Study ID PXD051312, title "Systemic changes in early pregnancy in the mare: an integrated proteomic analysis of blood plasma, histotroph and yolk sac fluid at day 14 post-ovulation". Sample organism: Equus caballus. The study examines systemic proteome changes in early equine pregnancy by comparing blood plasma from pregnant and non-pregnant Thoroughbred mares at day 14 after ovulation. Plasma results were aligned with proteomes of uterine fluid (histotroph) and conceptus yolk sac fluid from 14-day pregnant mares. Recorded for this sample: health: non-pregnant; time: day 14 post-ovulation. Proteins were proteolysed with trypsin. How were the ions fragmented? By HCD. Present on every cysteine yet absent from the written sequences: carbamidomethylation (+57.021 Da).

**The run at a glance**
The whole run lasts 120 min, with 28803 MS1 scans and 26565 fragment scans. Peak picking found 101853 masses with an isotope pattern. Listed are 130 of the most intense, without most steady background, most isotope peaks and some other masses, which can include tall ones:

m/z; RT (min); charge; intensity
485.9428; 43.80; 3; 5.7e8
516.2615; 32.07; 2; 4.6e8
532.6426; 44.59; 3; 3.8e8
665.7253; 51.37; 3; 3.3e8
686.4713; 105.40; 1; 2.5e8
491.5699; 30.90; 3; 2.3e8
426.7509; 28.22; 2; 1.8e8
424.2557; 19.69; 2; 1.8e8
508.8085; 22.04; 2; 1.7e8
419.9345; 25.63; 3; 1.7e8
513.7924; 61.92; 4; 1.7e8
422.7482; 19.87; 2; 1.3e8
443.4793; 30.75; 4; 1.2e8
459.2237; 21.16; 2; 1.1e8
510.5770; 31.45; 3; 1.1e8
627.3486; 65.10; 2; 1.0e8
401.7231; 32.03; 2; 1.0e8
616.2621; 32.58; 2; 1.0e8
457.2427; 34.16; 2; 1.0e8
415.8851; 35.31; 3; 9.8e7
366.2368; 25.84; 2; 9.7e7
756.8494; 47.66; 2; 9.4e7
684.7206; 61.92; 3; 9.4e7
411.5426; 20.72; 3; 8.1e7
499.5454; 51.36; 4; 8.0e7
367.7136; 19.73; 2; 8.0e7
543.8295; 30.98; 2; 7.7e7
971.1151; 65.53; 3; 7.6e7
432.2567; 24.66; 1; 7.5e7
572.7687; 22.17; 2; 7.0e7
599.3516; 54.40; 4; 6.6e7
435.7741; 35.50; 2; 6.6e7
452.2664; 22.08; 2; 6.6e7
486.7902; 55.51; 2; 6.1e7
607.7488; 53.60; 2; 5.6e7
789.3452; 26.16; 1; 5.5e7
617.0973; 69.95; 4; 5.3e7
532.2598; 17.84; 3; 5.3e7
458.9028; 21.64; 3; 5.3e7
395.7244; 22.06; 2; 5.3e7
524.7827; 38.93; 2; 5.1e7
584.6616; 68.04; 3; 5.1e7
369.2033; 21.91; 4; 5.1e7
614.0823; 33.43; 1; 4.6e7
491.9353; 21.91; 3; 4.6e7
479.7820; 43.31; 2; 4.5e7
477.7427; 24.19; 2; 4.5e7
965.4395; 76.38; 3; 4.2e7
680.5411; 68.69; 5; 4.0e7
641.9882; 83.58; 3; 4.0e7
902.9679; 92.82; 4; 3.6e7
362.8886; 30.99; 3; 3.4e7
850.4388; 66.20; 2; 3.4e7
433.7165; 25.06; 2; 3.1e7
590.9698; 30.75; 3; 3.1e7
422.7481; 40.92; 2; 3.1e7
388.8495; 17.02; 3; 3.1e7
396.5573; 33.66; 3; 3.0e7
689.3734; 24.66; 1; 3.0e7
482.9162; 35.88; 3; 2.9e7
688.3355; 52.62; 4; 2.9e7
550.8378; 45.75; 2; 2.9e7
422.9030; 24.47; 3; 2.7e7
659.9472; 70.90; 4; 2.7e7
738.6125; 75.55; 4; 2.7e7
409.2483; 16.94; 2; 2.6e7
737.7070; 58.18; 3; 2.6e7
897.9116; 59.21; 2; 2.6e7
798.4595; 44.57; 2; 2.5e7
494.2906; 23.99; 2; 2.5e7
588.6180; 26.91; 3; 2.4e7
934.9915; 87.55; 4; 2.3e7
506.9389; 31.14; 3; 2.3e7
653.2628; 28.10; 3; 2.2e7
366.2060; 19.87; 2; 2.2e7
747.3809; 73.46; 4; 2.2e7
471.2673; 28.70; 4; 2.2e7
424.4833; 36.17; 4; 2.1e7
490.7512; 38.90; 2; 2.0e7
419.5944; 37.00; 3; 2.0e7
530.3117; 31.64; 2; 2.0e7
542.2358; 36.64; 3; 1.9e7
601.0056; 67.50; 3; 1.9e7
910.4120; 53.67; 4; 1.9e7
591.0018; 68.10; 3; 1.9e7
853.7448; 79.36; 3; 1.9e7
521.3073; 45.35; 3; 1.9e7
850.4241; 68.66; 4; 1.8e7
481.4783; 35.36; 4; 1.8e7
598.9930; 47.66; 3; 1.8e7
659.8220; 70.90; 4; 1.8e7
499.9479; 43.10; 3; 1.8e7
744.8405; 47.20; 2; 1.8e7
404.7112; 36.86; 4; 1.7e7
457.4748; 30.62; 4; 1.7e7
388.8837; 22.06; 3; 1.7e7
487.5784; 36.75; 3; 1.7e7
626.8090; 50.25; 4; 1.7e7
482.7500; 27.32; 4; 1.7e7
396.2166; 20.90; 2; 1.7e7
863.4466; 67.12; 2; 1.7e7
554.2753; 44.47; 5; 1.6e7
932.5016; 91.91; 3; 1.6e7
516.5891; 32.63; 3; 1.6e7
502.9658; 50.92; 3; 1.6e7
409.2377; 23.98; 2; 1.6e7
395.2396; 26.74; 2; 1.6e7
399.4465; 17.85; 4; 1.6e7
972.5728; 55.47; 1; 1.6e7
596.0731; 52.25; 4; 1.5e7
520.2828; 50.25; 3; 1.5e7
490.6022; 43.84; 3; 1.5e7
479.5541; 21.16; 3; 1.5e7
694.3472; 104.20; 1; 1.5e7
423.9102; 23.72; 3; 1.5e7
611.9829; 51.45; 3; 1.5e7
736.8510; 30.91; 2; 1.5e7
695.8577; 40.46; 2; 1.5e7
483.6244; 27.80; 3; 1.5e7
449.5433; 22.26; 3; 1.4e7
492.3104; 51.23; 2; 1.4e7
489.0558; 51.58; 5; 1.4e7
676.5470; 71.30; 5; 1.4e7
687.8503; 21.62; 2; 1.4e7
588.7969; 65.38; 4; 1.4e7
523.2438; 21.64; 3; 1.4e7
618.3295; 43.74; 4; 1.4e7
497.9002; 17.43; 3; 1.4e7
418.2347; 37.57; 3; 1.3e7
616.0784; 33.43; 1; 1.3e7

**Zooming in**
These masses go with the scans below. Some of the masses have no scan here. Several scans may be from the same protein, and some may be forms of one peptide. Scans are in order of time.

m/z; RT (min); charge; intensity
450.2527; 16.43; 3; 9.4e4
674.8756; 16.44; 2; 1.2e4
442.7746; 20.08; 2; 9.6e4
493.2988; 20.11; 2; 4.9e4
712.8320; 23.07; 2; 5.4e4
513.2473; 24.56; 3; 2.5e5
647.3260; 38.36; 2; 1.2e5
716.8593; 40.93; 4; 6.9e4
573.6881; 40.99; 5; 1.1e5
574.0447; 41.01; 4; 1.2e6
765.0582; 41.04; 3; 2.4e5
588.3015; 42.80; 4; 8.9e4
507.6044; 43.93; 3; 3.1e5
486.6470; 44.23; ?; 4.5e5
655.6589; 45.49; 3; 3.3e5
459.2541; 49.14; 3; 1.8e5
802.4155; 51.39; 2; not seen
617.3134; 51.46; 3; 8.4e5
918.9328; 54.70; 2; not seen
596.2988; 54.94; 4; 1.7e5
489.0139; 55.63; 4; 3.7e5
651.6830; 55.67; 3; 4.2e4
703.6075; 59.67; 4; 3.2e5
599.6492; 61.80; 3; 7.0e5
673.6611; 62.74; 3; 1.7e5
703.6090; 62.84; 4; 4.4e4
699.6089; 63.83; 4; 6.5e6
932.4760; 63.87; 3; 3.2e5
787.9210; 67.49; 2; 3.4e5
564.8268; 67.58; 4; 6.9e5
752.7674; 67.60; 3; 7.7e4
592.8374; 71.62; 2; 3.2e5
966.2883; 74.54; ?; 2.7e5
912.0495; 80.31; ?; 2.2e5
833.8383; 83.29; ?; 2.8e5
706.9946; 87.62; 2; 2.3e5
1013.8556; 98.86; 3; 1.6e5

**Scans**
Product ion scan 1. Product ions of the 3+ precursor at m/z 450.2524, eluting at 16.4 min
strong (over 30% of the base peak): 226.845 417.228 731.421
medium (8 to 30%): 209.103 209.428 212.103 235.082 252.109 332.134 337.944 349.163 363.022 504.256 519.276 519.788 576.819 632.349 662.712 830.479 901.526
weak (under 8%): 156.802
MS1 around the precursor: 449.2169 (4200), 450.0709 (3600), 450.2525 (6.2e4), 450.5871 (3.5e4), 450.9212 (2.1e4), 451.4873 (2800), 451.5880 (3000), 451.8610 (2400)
Peptide matches:
  VPNHAVVSRQNK: near certain, 99%
What each peak is:
- int. PNH, 349.163
- b5, 519.276
- y10^2+, 576.819
- y5, 632.349
- y6, 731.421
- y7, 830.479
- y8, 901.526

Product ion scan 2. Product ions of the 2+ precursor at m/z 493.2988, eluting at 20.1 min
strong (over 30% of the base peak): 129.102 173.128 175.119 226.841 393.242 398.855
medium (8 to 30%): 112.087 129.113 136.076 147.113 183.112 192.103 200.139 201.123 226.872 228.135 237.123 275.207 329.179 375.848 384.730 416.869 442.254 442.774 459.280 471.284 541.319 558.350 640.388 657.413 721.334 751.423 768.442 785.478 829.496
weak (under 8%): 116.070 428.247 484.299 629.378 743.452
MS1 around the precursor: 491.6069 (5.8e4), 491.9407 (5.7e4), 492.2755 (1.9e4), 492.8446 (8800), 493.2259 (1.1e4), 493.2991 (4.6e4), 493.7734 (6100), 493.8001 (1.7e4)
Peptide matches:
  TVQVVAGRR: near certain, 99%
What each peak is:
- immonium R-17, 112.087
- immonium R, 129.113
- a2, 173.128
- y1, 175.119
- b2-18, 183.112
- int. VQ-28, 200.139
- b2, 201.123
- int. VQ, 228.135
- b3, 329.179
- y7-17^2+, 384.730
- y7^2+, 393.242
- b4, 428.247
- y4-17, 442.254
- y8^2+, 442.774
- y4, 459.280
- precursor-18^2+, 484.299
- y5-17, 541.319
- y5, 558.350
- y6-17, 640.388
- y6, 657.413
- y7-17, 768.442
- y7, 785.478

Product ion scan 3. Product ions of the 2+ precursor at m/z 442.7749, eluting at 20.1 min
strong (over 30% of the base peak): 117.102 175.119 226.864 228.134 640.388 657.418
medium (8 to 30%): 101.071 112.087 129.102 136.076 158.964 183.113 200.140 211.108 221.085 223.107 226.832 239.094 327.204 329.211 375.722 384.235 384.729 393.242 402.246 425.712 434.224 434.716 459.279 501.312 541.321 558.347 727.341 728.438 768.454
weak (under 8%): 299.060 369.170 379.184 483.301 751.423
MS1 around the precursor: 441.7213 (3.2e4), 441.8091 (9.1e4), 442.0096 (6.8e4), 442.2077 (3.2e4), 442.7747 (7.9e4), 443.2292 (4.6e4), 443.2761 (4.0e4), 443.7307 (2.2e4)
Against scan 2, this peptide measures about 101.05 Da lighter. The two peak together, so the shorter may have broken off the longer in the ion source. Shared peaks include that scan's y1, y4, y5, y6 and y7^2+. Shifted by that mass: scan 2's b3 to 228.134 (b2 here), b4 to 327.204 (b3 here).
Peptide matches:
  VQVVAGRR: near certain, 99%
What each peak is:
- immonium Q, 101.071
- immonium R-17, 112.087
- y1, 175.119
- a2, 200.140
- b2-17, 211.108
- b2, 228.134
- b3, 327.204
- y6^2+, 329.211
- int. VAGR, 384.235
- y7-17^2+, 384.729
- y7^2+, 393.242
- y4, 459.279
- y5-17, 541.321
- y5, 558.347
- y6-17, 640.388
- y6, 657.418
- y7-17, 768.454

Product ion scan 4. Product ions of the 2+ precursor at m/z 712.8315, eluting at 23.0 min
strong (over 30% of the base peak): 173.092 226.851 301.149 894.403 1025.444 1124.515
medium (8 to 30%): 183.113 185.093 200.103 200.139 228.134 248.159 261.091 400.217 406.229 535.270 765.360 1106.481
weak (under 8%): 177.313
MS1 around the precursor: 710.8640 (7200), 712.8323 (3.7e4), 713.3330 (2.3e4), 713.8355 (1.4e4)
Peptide matches:
  TAQVMETEEGTTK: near certain, 99%
What each peak is:
- b2, 173.092
- int. AQ, 200.103
- int. QV-28, 200.139
- int. QV, 228.134
- y2, 248.159
- int. ME, 261.091
- b3, 301.149
- b4, 400.217
- y4, 406.229
- y5, 535.270
- y7, 765.360
- y8, 894.403
- y9, 1025.444
- y10, 1124.515

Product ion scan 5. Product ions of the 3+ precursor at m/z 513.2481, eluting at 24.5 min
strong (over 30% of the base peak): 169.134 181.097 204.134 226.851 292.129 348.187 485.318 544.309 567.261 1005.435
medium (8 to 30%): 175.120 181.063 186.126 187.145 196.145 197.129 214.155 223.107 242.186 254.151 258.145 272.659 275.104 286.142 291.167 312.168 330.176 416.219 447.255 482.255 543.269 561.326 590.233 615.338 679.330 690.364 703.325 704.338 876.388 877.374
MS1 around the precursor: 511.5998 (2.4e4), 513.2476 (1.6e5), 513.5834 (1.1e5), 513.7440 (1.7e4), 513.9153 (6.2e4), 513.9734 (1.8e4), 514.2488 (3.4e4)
Peptide matches:
  YQIKEGDCPVGSGK: near certain, 99%
What each peak is:
- int. PV-28, 169.134
- int. PV, 197.129
- y2, 204.134
- int. IK, 242.186
- int. PVG, 254.151
- int. KE, 258.145
- y6^2+, 272.659
- b2-17, 275.104
- y3, 291.167
- b2, 292.129
- y4-18, 330.176
- y4, 348.187
- y5, 447.255
- y6, 544.309
- y11^2+, 567.261
- y13-17^2+, 679.330
- y7, 704.338
- y9, 876.388
- y10, 1005.435

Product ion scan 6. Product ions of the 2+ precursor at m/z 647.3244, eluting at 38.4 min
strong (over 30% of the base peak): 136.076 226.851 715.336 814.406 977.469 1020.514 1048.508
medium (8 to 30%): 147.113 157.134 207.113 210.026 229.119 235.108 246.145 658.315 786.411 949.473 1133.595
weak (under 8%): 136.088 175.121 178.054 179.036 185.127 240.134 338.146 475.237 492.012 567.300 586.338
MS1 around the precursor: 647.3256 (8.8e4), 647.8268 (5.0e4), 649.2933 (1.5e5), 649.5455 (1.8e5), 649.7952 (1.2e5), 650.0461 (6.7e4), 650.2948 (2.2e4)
Peptide matches:
  LRSEGDGVYALN: very likely, 90%
What each peak is:
- immonium Y, 136.076
- int. AL-28, 157.134
- int. AL, 185.127
- int. YA-28, 207.113
- y2-17, 229.119
- int. YA, 235.108
- y2, 246.145
- b6, 658.315
- b7, 715.336
- a8, 786.411
- b8, 814.406
- a9, 949.473
- b9, 977.469
- a10, 1020.514
- b10, 1048.508

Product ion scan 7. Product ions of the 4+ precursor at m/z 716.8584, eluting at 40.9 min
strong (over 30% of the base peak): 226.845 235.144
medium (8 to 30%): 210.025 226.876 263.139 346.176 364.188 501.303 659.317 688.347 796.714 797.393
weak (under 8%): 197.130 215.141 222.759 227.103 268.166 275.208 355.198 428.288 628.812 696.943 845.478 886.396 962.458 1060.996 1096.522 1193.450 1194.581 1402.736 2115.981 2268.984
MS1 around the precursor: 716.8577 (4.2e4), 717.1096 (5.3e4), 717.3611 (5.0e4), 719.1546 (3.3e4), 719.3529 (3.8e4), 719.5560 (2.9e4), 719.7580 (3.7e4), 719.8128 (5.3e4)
Peptide matches:
  YVTLPVADQDTCVKHYEGSTVPEKK: very likely, 90%
What each peak is:
- a2, 235.144
- b2, 263.139
- int. PVA, 268.166
- y2, 275.208
- b3-18, 346.176
- int. PEK, 355.198
- b3, 364.188
- y4, 501.303
- y11-18^2+, 628.812
- y21^3+, 796.714
- y8, 845.478
- y18^2+, 1060.996
- y19^2+, 1096.522
- y21^2+, 1194.581
- y12, 1402.736

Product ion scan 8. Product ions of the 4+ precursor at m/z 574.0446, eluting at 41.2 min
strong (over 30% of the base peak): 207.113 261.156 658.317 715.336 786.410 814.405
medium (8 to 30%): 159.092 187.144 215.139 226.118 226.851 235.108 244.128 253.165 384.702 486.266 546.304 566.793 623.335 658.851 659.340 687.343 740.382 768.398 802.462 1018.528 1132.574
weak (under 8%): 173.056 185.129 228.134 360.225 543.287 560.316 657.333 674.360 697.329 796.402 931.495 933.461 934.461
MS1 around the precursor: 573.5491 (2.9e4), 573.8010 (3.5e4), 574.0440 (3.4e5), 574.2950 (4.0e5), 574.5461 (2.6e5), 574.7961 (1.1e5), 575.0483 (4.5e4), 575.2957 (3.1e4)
Compared with scan 6, this peptide measures about 999.52 Da heavier. Recurring here: scan 6's b6, b7 and b8.
Peptide matches:
  LRSEGDGVYALNSEKQWVNK: near certain, 99%
What each peak is:
- immonium W, 159.092
- int. GD, 173.056
- int. AL, 185.129
- int. YA-28, 207.113
- int. LN, 228.134
- int. YA, 235.108
- y2-17, 244.128
- b2-17, 253.165
- y2, 261.156
- y3, 360.225
- b4, 486.266
- b5, 543.287
- y4, 546.304
- y9^2+, 566.793
- y10^2+, 623.335
- y5-17, 657.333
- b6, 658.317
- y11^2+, 658.851
- y5, 674.360
- a7, 687.343
- b7-18, 697.329
- b7, 715.336
- y12^2+, 740.382
- a8, 786.410
- b8-18, 796.402
- y6, 802.462
- b8, 814.405
- y7, 931.495
- y8, 1018.528
- y9, 1132.574

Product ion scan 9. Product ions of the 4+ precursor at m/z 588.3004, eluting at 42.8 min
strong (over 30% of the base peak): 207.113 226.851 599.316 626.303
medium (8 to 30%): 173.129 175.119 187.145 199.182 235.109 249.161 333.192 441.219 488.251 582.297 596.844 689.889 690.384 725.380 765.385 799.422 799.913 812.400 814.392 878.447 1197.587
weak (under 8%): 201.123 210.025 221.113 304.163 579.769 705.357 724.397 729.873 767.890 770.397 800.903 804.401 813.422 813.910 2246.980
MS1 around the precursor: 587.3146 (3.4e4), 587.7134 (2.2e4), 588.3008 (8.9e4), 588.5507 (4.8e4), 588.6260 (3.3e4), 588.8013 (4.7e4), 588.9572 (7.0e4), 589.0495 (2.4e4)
Peptide matches:
  RVVEDPQRVLWCSVGQHER: near certain, 99%
What each peak is:
- y1, 175.119
- y3^2+, 221.113
- y2, 304.163
- y3, 441.219
- y9^2+, 579.769
- b5-17, 582.297
- b10^2+, 596.844
- b5, 599.316
- y5, 626.303
- b11^2+, 689.889
- b11^2+ M+1, 690.384
- y6, 725.380
- b13-18^2+, 804.401
- y7, 812.400
- b13^2+, 813.422

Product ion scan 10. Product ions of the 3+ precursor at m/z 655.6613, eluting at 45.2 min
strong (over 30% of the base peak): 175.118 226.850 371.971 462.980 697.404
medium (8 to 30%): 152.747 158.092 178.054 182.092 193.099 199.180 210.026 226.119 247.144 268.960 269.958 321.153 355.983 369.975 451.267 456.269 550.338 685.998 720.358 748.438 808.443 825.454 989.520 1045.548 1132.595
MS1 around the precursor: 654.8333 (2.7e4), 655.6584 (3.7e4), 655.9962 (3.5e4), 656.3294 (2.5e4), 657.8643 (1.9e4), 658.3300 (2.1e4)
Peptide matches:
  KYNQGNQSGYQFVLYR: very likely, 90%
What each peak is:
- y1-17, 158.092
- y1, 175.118
- y2-17, 321.153
- y3, 451.267
- y4, 550.338
- y5, 697.404
- y6-17, 808.443
- y6, 825.454
- y8, 1045.548
- y9, 1132.595

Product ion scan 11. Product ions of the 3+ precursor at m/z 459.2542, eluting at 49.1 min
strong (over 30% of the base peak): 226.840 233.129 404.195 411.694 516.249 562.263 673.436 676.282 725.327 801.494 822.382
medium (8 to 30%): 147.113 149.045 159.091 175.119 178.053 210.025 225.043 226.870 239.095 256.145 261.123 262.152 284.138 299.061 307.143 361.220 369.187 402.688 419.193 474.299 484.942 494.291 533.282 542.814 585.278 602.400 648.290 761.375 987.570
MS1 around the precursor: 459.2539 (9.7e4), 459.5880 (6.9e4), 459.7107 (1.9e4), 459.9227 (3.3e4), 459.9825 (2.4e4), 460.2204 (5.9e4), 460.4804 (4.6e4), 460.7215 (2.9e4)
Peptide matches:
  GSFPWQAKLVSR: near certain, 99%
What each peak is:
- immonium W, 159.091
- y1, 175.119
- y2, 262.152
- y3, 361.220
- y4, 474.299
- y8^2+, 494.291
- y9^2+, 542.814
- y5, 602.400
- y6, 673.436
- y7, 801.494
- y8, 987.570

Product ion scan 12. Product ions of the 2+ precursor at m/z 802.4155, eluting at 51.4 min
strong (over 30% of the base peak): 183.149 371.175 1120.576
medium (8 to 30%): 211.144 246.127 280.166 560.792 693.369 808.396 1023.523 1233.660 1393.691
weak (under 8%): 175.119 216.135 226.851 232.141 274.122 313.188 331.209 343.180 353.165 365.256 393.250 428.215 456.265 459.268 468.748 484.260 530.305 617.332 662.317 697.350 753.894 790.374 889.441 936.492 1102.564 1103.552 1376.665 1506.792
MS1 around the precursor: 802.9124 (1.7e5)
Peptide matches:
  PICLPSKDYAQVGR: near certain, 99%
What each peak is:
- y1, 175.119
- a2, 183.149
- b2, 211.144
- int. SK, 216.135
- y2, 232.141
- int. IC-28, 246.127
- int. IC, 274.122
- int. PSK, 313.188
- y3, 331.209
- a3, 343.180
- b3-18, 353.165
- b3, 371.175
- int. PSKD, 428.215
- a4, 456.265
- y4, 459.268
- y8^2+, 468.748
- b4, 484.260
- y5, 530.305
- y10^2+, 560.792
- y11^2+, 617.332
- int. PSKDYA, 662.317
- y6, 693.369
- y12^2+, 697.350
- y13^2+, 753.894
- y7, 808.396
- y8, 936.492
- y9, 1023.523
- y10-18, 1102.564
- y10-17, 1103.552
- y10, 1120.576
- y11, 1233.660
- y12-17, 1376.665
- y12, 1393.691

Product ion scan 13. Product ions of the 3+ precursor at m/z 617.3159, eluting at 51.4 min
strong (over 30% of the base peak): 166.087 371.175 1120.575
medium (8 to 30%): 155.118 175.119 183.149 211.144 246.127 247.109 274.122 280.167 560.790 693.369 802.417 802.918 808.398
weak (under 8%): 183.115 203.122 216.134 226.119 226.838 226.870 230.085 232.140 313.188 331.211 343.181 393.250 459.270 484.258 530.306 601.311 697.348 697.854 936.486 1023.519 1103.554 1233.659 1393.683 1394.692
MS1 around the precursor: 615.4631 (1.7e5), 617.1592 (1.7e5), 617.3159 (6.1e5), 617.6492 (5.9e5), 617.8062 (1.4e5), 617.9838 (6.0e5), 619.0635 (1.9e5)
Against scan 12, this peptide measures about 246.11 Da heavier. Recurring here: scan 12's y7, y8, y9, y10, y10^2+, y11, y12 and y12^2+.
Peptide matches:
  VM[Oxidation]PICLPSKDYAQVGR: near certain, 99%
What each peak is:
- y1, 175.119
- y2, 232.140
- b2, 247.109
- b3-64, 280.167
- int. PSK, 313.188
- y3, 331.211
- int. PIC, 371.175
- b4-64, 393.250
- y4, 459.270
- int. PICL, 484.258
- y5, 530.306
- y10^2+, 560.790
- y6, 693.369
- y12^2+, 697.348
- y12^2+ M+1, 697.854
- y14^2+, 802.417
- y14^2+ M+1, 802.918
- y7, 808.398
- y8, 936.486
- y9, 1023.519
- y10-17, 1103.554
- y10, 1120.575
- y11, 1233.659
- y12, 1393.683
- y12 M+1, 1394.692

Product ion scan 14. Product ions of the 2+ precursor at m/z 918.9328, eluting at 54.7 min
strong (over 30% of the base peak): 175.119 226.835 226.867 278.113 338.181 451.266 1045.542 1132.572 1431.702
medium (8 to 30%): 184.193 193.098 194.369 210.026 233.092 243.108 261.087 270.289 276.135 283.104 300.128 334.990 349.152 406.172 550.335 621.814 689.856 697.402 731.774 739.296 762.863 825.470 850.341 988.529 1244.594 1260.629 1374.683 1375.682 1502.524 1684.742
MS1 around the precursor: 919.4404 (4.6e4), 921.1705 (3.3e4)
Relative to scan 10, the neutral mass is about 128.11 Da lighter. Shared peaks include scan 10's y1, y3, y4, y5, y6, y8 and y9.
Peptide matches:
  YNQGNQSGYQFVLYR: near certain, 99%
What each peak is:
- y1, 175.119
- int. NQ, 243.108
- b2-17, 261.087
- int. QF, 276.135
- b2, 278.113
- int. NQG, 300.128
- y2, 338.181
- int. GYQ, 349.152
- b3, 406.172
- y3, 451.266
- y4, 550.335
- y10-18^2+, 621.814
- y5, 697.402
- y6, 825.470
- y7, 988.529
- y8, 1045.542
- y9, 1132.572
- y10, 1260.629
- y11, 1374.683
- y11 M+1, 1375.682
- y12, 1431.702

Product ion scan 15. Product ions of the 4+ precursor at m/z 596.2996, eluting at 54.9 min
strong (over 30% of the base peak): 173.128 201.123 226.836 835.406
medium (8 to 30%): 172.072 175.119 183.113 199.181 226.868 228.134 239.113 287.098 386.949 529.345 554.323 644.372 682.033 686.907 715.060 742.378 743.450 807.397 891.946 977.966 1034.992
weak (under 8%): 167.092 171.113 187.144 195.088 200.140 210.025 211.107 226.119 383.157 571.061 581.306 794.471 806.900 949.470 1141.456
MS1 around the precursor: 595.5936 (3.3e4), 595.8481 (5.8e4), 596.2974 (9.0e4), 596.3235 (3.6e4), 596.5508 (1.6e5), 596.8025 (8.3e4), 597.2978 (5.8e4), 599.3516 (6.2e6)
Peptide matches:
  SLLNGDIGECTDRAHVDIQLR: near certain, 99%
What each peak is:
- int. IG, 171.113
- int. NG, 172.072
- a2, 173.128
- y1, 175.119
- b2-18, 183.113
- int. LN-28, 200.140
- b2, 201.123
- int. LN, 228.134
- int. NGD, 287.098
- y4, 529.345
- y9^2+, 554.323
- y5, 644.372
- y12^2+, 742.378
- y6, 743.450
- y13^2+, 806.900
- y13^2+ M+1, 807.397
- y14^2+, 835.406
- y15^2+, 891.946
- y16^2+, 949.470
- y17^2+, 977.966
- y18^2+, 1034.992

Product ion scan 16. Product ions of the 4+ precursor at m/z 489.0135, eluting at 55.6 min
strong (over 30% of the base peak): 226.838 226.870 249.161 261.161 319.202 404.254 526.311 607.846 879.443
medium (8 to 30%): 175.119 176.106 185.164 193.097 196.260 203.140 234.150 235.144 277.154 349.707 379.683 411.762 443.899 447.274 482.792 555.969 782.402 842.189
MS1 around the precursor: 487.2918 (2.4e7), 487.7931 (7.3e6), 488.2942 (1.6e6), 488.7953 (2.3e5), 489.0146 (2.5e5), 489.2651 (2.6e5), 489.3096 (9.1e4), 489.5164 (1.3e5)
Peptide matches:
  LYLGYEYSAAIQHLRR: near certain, 99%
What each peak is:
- y1, 175.119
- a2, 249.161
- b2, 277.154
- y6^2+, 411.762
- y7^2+, 447.274
- y8^2+, 482.792
- y9^2+, 526.311
- y10^2+, 607.846
- y13^2+, 782.402

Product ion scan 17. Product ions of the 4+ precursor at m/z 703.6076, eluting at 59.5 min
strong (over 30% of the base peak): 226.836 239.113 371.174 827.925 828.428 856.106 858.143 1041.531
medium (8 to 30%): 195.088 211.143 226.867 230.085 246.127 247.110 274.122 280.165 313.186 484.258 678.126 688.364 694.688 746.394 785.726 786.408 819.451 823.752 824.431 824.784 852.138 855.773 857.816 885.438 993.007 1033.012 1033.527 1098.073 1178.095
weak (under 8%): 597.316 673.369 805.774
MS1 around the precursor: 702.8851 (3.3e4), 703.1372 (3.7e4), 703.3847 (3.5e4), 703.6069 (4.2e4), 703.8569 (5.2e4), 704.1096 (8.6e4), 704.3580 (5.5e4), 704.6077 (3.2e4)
Compared with scan 13, the neutral mass is about 961.48 Da heavier. The peaks in common include that scan's b2. Shifted by that mass, divided by the ion's charge: scan 13's y10^2+ to 1041.531 (y19^2+ here), y12^2+ to 1178.095 (y21^2+ here).
Peptide matches:
  VM[Oxidation]PICLPSKDYAQVGRVGYVSGWGR: very likely, 90%
What each peak is:
- b2, 247.110
- b3-64, 280.165
- int. PSK, 313.186
- int. PIC, 371.174
- int. PICL, 484.258
- y11^2+, 597.316
- y19^3+, 694.688
- y14^2+, 746.394
- y21^3+, 785.726
- y15^2+, 827.925
- y15^2+ M+1, 828.428
- y23^3+, 855.773
- y23^3+ M+1, 856.106
- y16^2+, 885.438
- y18^2+, 993.007
- y19-17^2+, 1033.012
- y19^2+, 1041.531
- y20^2+, 1098.073
- y21^2+, 1178.095

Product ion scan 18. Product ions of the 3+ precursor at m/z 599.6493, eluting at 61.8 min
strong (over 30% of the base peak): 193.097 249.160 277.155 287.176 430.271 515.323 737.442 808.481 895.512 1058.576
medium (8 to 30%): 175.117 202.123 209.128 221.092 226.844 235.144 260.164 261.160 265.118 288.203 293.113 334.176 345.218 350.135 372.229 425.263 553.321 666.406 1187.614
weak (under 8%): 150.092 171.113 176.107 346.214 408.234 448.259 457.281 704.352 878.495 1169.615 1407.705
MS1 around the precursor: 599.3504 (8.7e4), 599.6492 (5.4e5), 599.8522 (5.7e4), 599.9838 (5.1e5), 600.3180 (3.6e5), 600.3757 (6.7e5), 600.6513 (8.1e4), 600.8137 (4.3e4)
Relative to scan 16, this peptide measures about 156.10 Da lighter. Shared peaks include that scan's b2 and y1. Moved by the same mass, divided by the ion's charge: that scan's y9^2+ to 448.259 (y8^2+ here), y13^2+ to 704.352 (y12^2+ here).
Peptide matches:
  LYLGYEYSAAIQHLR: near certain, 99%
What each peak is:
- int. LG, 171.113
- y1, 175.117
- int. GY-28, 193.097
- int. GY, 221.092
- a2, 249.160
- int. YE-28, 265.118
- b2, 277.155
- y2, 288.203
- int. YE, 293.113
- int. YLG, 334.176
- int. GYE, 350.135
- b3-18, 372.229
- y3-17, 408.234
- y3, 425.263
- y8^2+, 448.259
- y4, 553.321
- y5, 666.406
- y12^2+, 704.352
- y6, 737.442
- y7, 808.481
- y8, 895.512
- y9, 1058.576
- y10-18, 1169.615
- y10, 1187.614
- y12, 1407.705

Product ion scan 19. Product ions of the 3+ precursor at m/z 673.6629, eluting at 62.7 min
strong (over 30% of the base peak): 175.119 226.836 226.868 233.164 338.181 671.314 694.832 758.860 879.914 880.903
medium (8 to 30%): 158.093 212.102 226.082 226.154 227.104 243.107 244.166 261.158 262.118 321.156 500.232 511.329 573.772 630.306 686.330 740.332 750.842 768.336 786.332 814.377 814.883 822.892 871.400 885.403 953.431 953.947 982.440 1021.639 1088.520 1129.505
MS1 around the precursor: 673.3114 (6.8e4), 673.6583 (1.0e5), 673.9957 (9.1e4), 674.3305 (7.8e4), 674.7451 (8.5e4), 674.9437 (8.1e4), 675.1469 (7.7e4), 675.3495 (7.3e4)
Peptide matches:
  LFNQQELFGRN[Deamidated]GFEYR: near certain, 99%
What each peak is:
- y1-17, 158.093
- y1, 175.119
- a2, 233.164
- int. NQ, 243.107
- b2, 261.158
- int. FN, 262.118
- y2-17, 321.156
- y2, 338.181
- y8^2+, 500.232
- y9^2+, 573.772
- y10^2+, 630.306
- y5, 671.314
- y11-17^2+, 686.330
- y11^2+, 694.832
- y12^2+, 758.860
- y6-18, 768.336
- y6, 786.332
- y13-17^2+, 814.377
- y13-17^2+ M+1, 814.883
- y13^2+, 822.892
- y14-17^2+, 871.400
- y14^2+, 879.914
- y15^2+, 953.431
- y8-17, 982.440
- y9-17, 1129.505

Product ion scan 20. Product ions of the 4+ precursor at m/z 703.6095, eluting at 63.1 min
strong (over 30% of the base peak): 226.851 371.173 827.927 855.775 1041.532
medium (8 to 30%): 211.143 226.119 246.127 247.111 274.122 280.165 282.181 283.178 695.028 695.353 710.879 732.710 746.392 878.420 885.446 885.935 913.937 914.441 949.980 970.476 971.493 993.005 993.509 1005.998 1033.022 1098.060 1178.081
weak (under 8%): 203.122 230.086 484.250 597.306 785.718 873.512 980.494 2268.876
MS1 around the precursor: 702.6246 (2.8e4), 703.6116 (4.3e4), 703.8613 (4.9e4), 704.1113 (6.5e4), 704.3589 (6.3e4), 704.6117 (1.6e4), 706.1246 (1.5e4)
Same precursor as scan 17, but 4 min later. Recurring here: scan 17's y15^2+, y16^2+, y18^2+, y19^2+, y20^2+, y21^2+, y21^3+ and y23^3+.
Peptide matches:
  VM[Oxidation]PICLPSKDYAQVGRVGYVSGWGR: near certain, 99%
What each peak is:
- int. PI, 211.143
- int. IC-28, 246.127
- b2, 247.111
- int. IC, 274.122
- b3-64, 280.165
- int. PIC, 371.173
- y11^2+, 597.306
- y13^2+, 710.879
- y14^2+, 746.392
- y21^3+, 785.718
- y15^2+, 827.927
- y23^3+, 855.775
- y16^2+, 885.446
- b8, 914.441
- y9, 980.494
- y18^2+, 993.005
- y18^2+ M+1, 993.509
- y19-17^2+, 1033.022
- y19^2+, 1041.532
- y20^2+, 1098.060
- y21^2+, 1178.081

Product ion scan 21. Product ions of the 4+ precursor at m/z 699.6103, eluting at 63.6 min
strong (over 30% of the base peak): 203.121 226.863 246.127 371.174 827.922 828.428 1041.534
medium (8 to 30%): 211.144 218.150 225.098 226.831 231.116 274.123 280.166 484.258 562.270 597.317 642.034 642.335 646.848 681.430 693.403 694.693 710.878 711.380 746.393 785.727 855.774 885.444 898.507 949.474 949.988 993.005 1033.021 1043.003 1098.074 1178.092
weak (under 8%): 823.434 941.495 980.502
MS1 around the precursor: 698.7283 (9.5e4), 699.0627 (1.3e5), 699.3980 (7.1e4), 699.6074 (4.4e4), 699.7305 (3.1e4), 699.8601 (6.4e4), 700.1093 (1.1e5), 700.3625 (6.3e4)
Against scan 17, the neutral mass is about 15.99 Da lighter. Recurring here: scan 17's y16^2+, y18^2+, y19^2+, y19^3+, y20^2+, y21^2+, y21^3+ and y23^3+. Moved by the same mass: scan 17's b2 to 231.116.
Peptide matches:
  VMPICLPSKDYAQVGRVGYVSGWGR: near certain, 99%
What each peak is:
- a2, 203.121
- int. PI, 211.144
- b2, 231.116
- int. IC-28, 246.127
- int. IC, 274.123
- int. PIC, 371.174
- int. PICL, 484.258
- y5, 562.270
- y11^2+, 597.317
- y12^2+, 646.848
- y19^3+, 694.693
- y13^2+, 710.878
- y13^2+ M+1, 711.380
- y14^2+, 746.393
- y21^3+, 785.727
- y22^3+, 823.434
- y15^2+, 827.922
- y15^2+ M+1, 828.428
- y23^3+, 855.774
- y16^2+, 885.444
- y17^2+, 949.474
- y9, 980.502
- y18^2+, 993.005
- y19-17^2+, 1033.021
- y19^2+, 1041.534
- y20^2+, 1098.074
- y21^2+, 1178.092

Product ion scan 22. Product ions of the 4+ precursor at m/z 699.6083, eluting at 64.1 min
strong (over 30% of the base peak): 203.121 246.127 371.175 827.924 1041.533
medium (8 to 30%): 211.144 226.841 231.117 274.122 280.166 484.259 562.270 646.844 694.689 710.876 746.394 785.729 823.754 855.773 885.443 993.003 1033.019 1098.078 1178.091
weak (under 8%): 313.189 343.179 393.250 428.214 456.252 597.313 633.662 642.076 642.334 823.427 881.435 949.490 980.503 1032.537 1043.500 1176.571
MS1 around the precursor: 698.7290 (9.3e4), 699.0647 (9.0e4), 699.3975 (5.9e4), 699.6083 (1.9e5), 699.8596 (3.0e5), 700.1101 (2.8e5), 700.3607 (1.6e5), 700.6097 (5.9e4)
The same precursor as scan 21. The peaks in common include scan 21's y18^2+, y19^2+, y19^3+, y20^2+, y21^2+, y21^3+, y22^3+ and y23^3+.
Peptide matches:
  VMPICLPSKDYAQVGRVGYVSGWGR: near certain, 99%
What each peak is:
- a2, 203.121
- int. PI, 211.144
- b2, 231.117
- int. IC-28, 246.127
- int. IC, 274.122
- int. PSK, 313.189
- int. PIC, 371.175
- int. PSKD, 428.214
- int. PICL, 484.259
- y5, 562.270
- y11^2+, 597.313
- y12^2+, 646.844
- y19^3+, 694.689
- y13^2+, 710.876
- y14^2+, 746.394
- y21^3+, 785.729
- y22^3+, 823.427
- y15^2+, 827.924
- y23^3+, 855.773
- y8, 881.435
- y16^2+, 885.443
- y17^2+, 949.490
- y9, 980.503
- y18^2+, 993.003
- y19-18^2+, 1032.537
- y19-17^2+, 1033.019
- y19^2+, 1041.533
- y20^2+, 1098.078
- y21^2+, 1178.091

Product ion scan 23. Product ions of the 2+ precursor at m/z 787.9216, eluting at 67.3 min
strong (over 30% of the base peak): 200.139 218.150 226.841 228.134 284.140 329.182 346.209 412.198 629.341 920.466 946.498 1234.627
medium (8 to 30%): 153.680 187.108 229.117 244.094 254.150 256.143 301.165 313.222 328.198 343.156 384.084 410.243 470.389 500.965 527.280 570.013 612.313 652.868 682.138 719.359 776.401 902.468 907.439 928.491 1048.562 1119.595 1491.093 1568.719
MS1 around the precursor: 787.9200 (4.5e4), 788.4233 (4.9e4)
Peptide matches:
  GGLLDAKGSFPWQAK: near certain, 99%
What each peak is:
- a3, 200.139
- y2, 218.150
- b3, 228.134
- int. LD, 229.117
- int. PW-28, 256.143
- int. PW, 284.140
- b7^2+, 328.198
- y3-17, 329.182
- y3, 346.209
- int. PWQ, 412.198
- b6, 527.280
- y5-17, 612.313
- y5, 629.341
- y6, 776.401
- y8-18, 902.468
- y8, 920.466
- b10-18, 928.491
- b10, 946.498
- y9, 1048.562
- y10, 1119.595
- y11, 1234.627

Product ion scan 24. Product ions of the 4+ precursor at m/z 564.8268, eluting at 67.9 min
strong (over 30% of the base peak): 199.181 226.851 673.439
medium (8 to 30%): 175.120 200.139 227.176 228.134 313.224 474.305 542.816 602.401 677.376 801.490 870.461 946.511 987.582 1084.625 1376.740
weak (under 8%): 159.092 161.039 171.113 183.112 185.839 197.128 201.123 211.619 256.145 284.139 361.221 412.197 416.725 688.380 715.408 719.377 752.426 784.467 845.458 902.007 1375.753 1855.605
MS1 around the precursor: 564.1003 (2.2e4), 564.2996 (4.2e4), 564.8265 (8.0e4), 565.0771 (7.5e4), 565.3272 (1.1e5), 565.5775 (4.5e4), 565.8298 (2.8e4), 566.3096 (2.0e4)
Compared with scan 11, this peptide measures about 880.54 Da heavier. Recurring here: that scan's y1, y3, y4, y5, y6, y7, y8 and y9^2+.
Peptide matches:
  IIGGLLDAKGSFPWQAKLVSR: near certain, 99%
What each peak is:
- immonium W, 159.092
- int. IG, 171.113
- y1, 175.120
- a2, 199.181
- int. AK, 200.139
- b2, 227.176
- int. IGG, 228.134
- int. PW-28, 256.145
- int. PW, 284.139
- int. AKL, 313.224
- y3, 361.221
- int. PWQ, 412.197
- y4, 474.305
- y9^2+, 542.816
- y5, 602.401
- y6, 673.439
- y19^3+, 677.376
- y12^2+, 688.380
- y13^2+, 752.426
- y7-17, 784.467
- y7, 801.490
- y15^2+, 845.458
- y16^2+, 902.007
- y8, 987.582
- y9, 1084.625
- y12, 1375.753

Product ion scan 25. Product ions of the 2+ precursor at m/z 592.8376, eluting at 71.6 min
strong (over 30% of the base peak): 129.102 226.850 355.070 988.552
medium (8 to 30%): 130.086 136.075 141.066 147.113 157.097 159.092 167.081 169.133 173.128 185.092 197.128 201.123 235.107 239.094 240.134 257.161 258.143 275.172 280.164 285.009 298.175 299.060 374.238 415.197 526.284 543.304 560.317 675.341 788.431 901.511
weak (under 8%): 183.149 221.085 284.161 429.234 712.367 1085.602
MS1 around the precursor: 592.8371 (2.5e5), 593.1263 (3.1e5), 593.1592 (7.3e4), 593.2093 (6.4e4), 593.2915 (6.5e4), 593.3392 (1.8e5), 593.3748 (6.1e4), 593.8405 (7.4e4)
Peptide matches:
  VPSILDWVQK: near certain, 99%
What each peak is:
- y1-18, 129.102
- y1-17, 130.086
- y1, 147.113
- immonium W, 159.092
- a2, 169.133
- b2, 197.128
- y2-18, 257.161
- y2-17, 258.143
- y2, 275.172
- int. PSI-18, 280.164
- b3, 284.161
- int. PSI, 298.175
- y3, 374.238
- int. LDW, 415.197
- int. SILD, 429.234
- int. PSILD, 526.284
- y9^2+, 543.304
- y4, 560.317
- y5, 675.341
- int. PSILDW, 712.367
- y6, 788.431
- y7, 901.511
- y8, 988.552
- y9, 1085.602

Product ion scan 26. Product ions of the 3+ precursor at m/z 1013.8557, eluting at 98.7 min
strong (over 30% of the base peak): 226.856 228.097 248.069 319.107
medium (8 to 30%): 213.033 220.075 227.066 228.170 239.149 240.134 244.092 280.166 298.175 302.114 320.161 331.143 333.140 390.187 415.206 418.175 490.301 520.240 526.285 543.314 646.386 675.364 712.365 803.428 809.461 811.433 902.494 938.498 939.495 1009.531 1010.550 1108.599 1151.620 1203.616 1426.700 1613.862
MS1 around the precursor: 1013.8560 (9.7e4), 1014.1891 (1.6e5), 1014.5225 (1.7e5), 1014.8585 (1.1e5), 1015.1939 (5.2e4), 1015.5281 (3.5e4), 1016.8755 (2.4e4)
Peptide matches:
  SCAVAEYGVYVKVPSILDWVQKTIAEN: very likely, 90%
What each peak is:
- a2, 220.075
- y2-18, 244.092
- b2, 248.069
- int. PSI-18, 280.166
- int. PSI, 298.175
- b3, 319.107
- int. YGV, 320.161
- int. CAV, 331.143
- y3, 333.140
- b4, 418.175
- int. VYVK, 490.301
- int. PSILD, 526.285
- y6, 675.364
- int. PSILDW, 712.365
- y7, 803.428
- y8, 902.494
- b13, 1426.700
- y14, 1613.862

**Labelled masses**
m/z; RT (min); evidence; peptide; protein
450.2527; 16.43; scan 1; VPNHAVVSRQNK; Transferrin (F6PKE1)
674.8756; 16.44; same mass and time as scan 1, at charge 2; VPNHAVVSRQNK; Transferrin (F6PKE1)
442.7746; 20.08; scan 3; VQVVAGRR; KNG1
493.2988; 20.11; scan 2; TVQVVAGRR; KNG1
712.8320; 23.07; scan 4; TAQVMETEEGTTK; KNG1
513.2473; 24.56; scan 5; YQIKEGDCPVGSGK; KNG1
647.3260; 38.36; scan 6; LRSEGDGVYALN; Haptoglobin (F6XWM5)
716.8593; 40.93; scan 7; YVTLPVADQDTCVKHYEGSTVPEKK; Haptoglobin (F6XWM5)
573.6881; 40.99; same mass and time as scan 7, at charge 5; YVTLPVADQDTCVKHYEGSTVPEKK; Haptoglobin (F6XWM5)
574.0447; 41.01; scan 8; LRSEGDGVYALNSEKQWVNK; Haptoglobin (F6XWM5)
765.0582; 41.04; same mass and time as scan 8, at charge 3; LRSEGDGVYALNSEKQWVNK; Haptoglobin (F6XWM5)
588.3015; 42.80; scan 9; RVVEDPQRVLWCSVGQHER; Transferrin (F6PKE1)
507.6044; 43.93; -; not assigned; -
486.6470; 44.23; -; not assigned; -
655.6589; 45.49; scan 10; KYNQGNQSGYQFVLYR; KNG1
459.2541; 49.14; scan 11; GSFPWQAKLVSR; Haptoglobin (F6XWM5)
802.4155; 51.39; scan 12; PICLPSKDYAQVGR; Haptoglobin (F6XWM5)
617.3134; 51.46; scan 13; VM[Oxidation]PICLPSKDYAQVGR; Haptoglobin (F6XWM5)
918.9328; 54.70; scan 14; YNQGNQSGYQFVLYR; KNG1
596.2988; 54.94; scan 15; SLLNGDIGECTDRAHVDIQLR; KNG1
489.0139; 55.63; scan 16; LYLGYEYSAAIQHLRR; Transferrin (F6PKE1)
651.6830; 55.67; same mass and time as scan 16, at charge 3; LYLGYEYSAAIQHLRR; Transferrin (F6PKE1)
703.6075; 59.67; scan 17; VM[Oxidation]PICLPSKDYAQVGRVGYVSGWGR; Haptoglobin (F6XWM5)
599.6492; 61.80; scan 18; LYLGYEYSAAIQHLR; Transferrin (F6PKE1)
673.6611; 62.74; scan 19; LFNQQELFGRN[Deamidated]GFEYR; Transferrin (F6PKE1)
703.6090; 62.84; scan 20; VM[Oxidation]PICLPSKDYAQVGRVGYVSGWGR; Haptoglobin (F6XWM5)
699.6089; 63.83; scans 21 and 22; VMPICLPSKDYAQVGRVGYVSGWGR; Haptoglobin (F6XWM5)
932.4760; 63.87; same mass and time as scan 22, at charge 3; VMPICLPSKDYAQVGRVGYVSGWGR; Haptoglobin (F6XWM5)
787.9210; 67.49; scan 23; GGLLDAKGSFPWQAK; Haptoglobin (F6XWM5)
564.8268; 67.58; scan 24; IIGGLLDAKGSFPWQAKLVSR; Haptoglobin (F6XWM5)
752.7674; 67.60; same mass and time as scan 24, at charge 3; IIGGLLDAKGSFPWQAKLVSR; Haptoglobin (F6XWM5)
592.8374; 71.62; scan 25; VPSILDWVQK; Haptoglobin (F6XWM5)
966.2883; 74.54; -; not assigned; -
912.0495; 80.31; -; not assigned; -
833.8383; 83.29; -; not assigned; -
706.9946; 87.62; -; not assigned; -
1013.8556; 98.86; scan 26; SCAVAEYGVYVKVPSILDWVQKTIAEN; Haptoglobin (F6XWM5)

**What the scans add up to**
- Scans 1, 9, 16, 18 and 19: 5 peptides of Transferrin (TF, F6PKE1). These scans cover residues 288-321, 560-571 and 579-594 of its 656 residues.
- Scans 2, 3, 4, 5, 10, 14 and 15: 7 peptides of Thiol proteinase inhibitor (KNG1, F7C0D9). These scans cover residues 42-57, 75-88, 222-242, 310-318 and 392-404 of its 429 residues.
- Scans 6, 7, 8, 11, 12, 13, 17, 20, 21, 22, 23, 24, 25 and 26: 11 peptides of Haptoglobin (LOC100067869, F6XWM5). These scans cover residues 77-96, 122-142, 222-246, 258-282 and 340-366 of its 366 residues.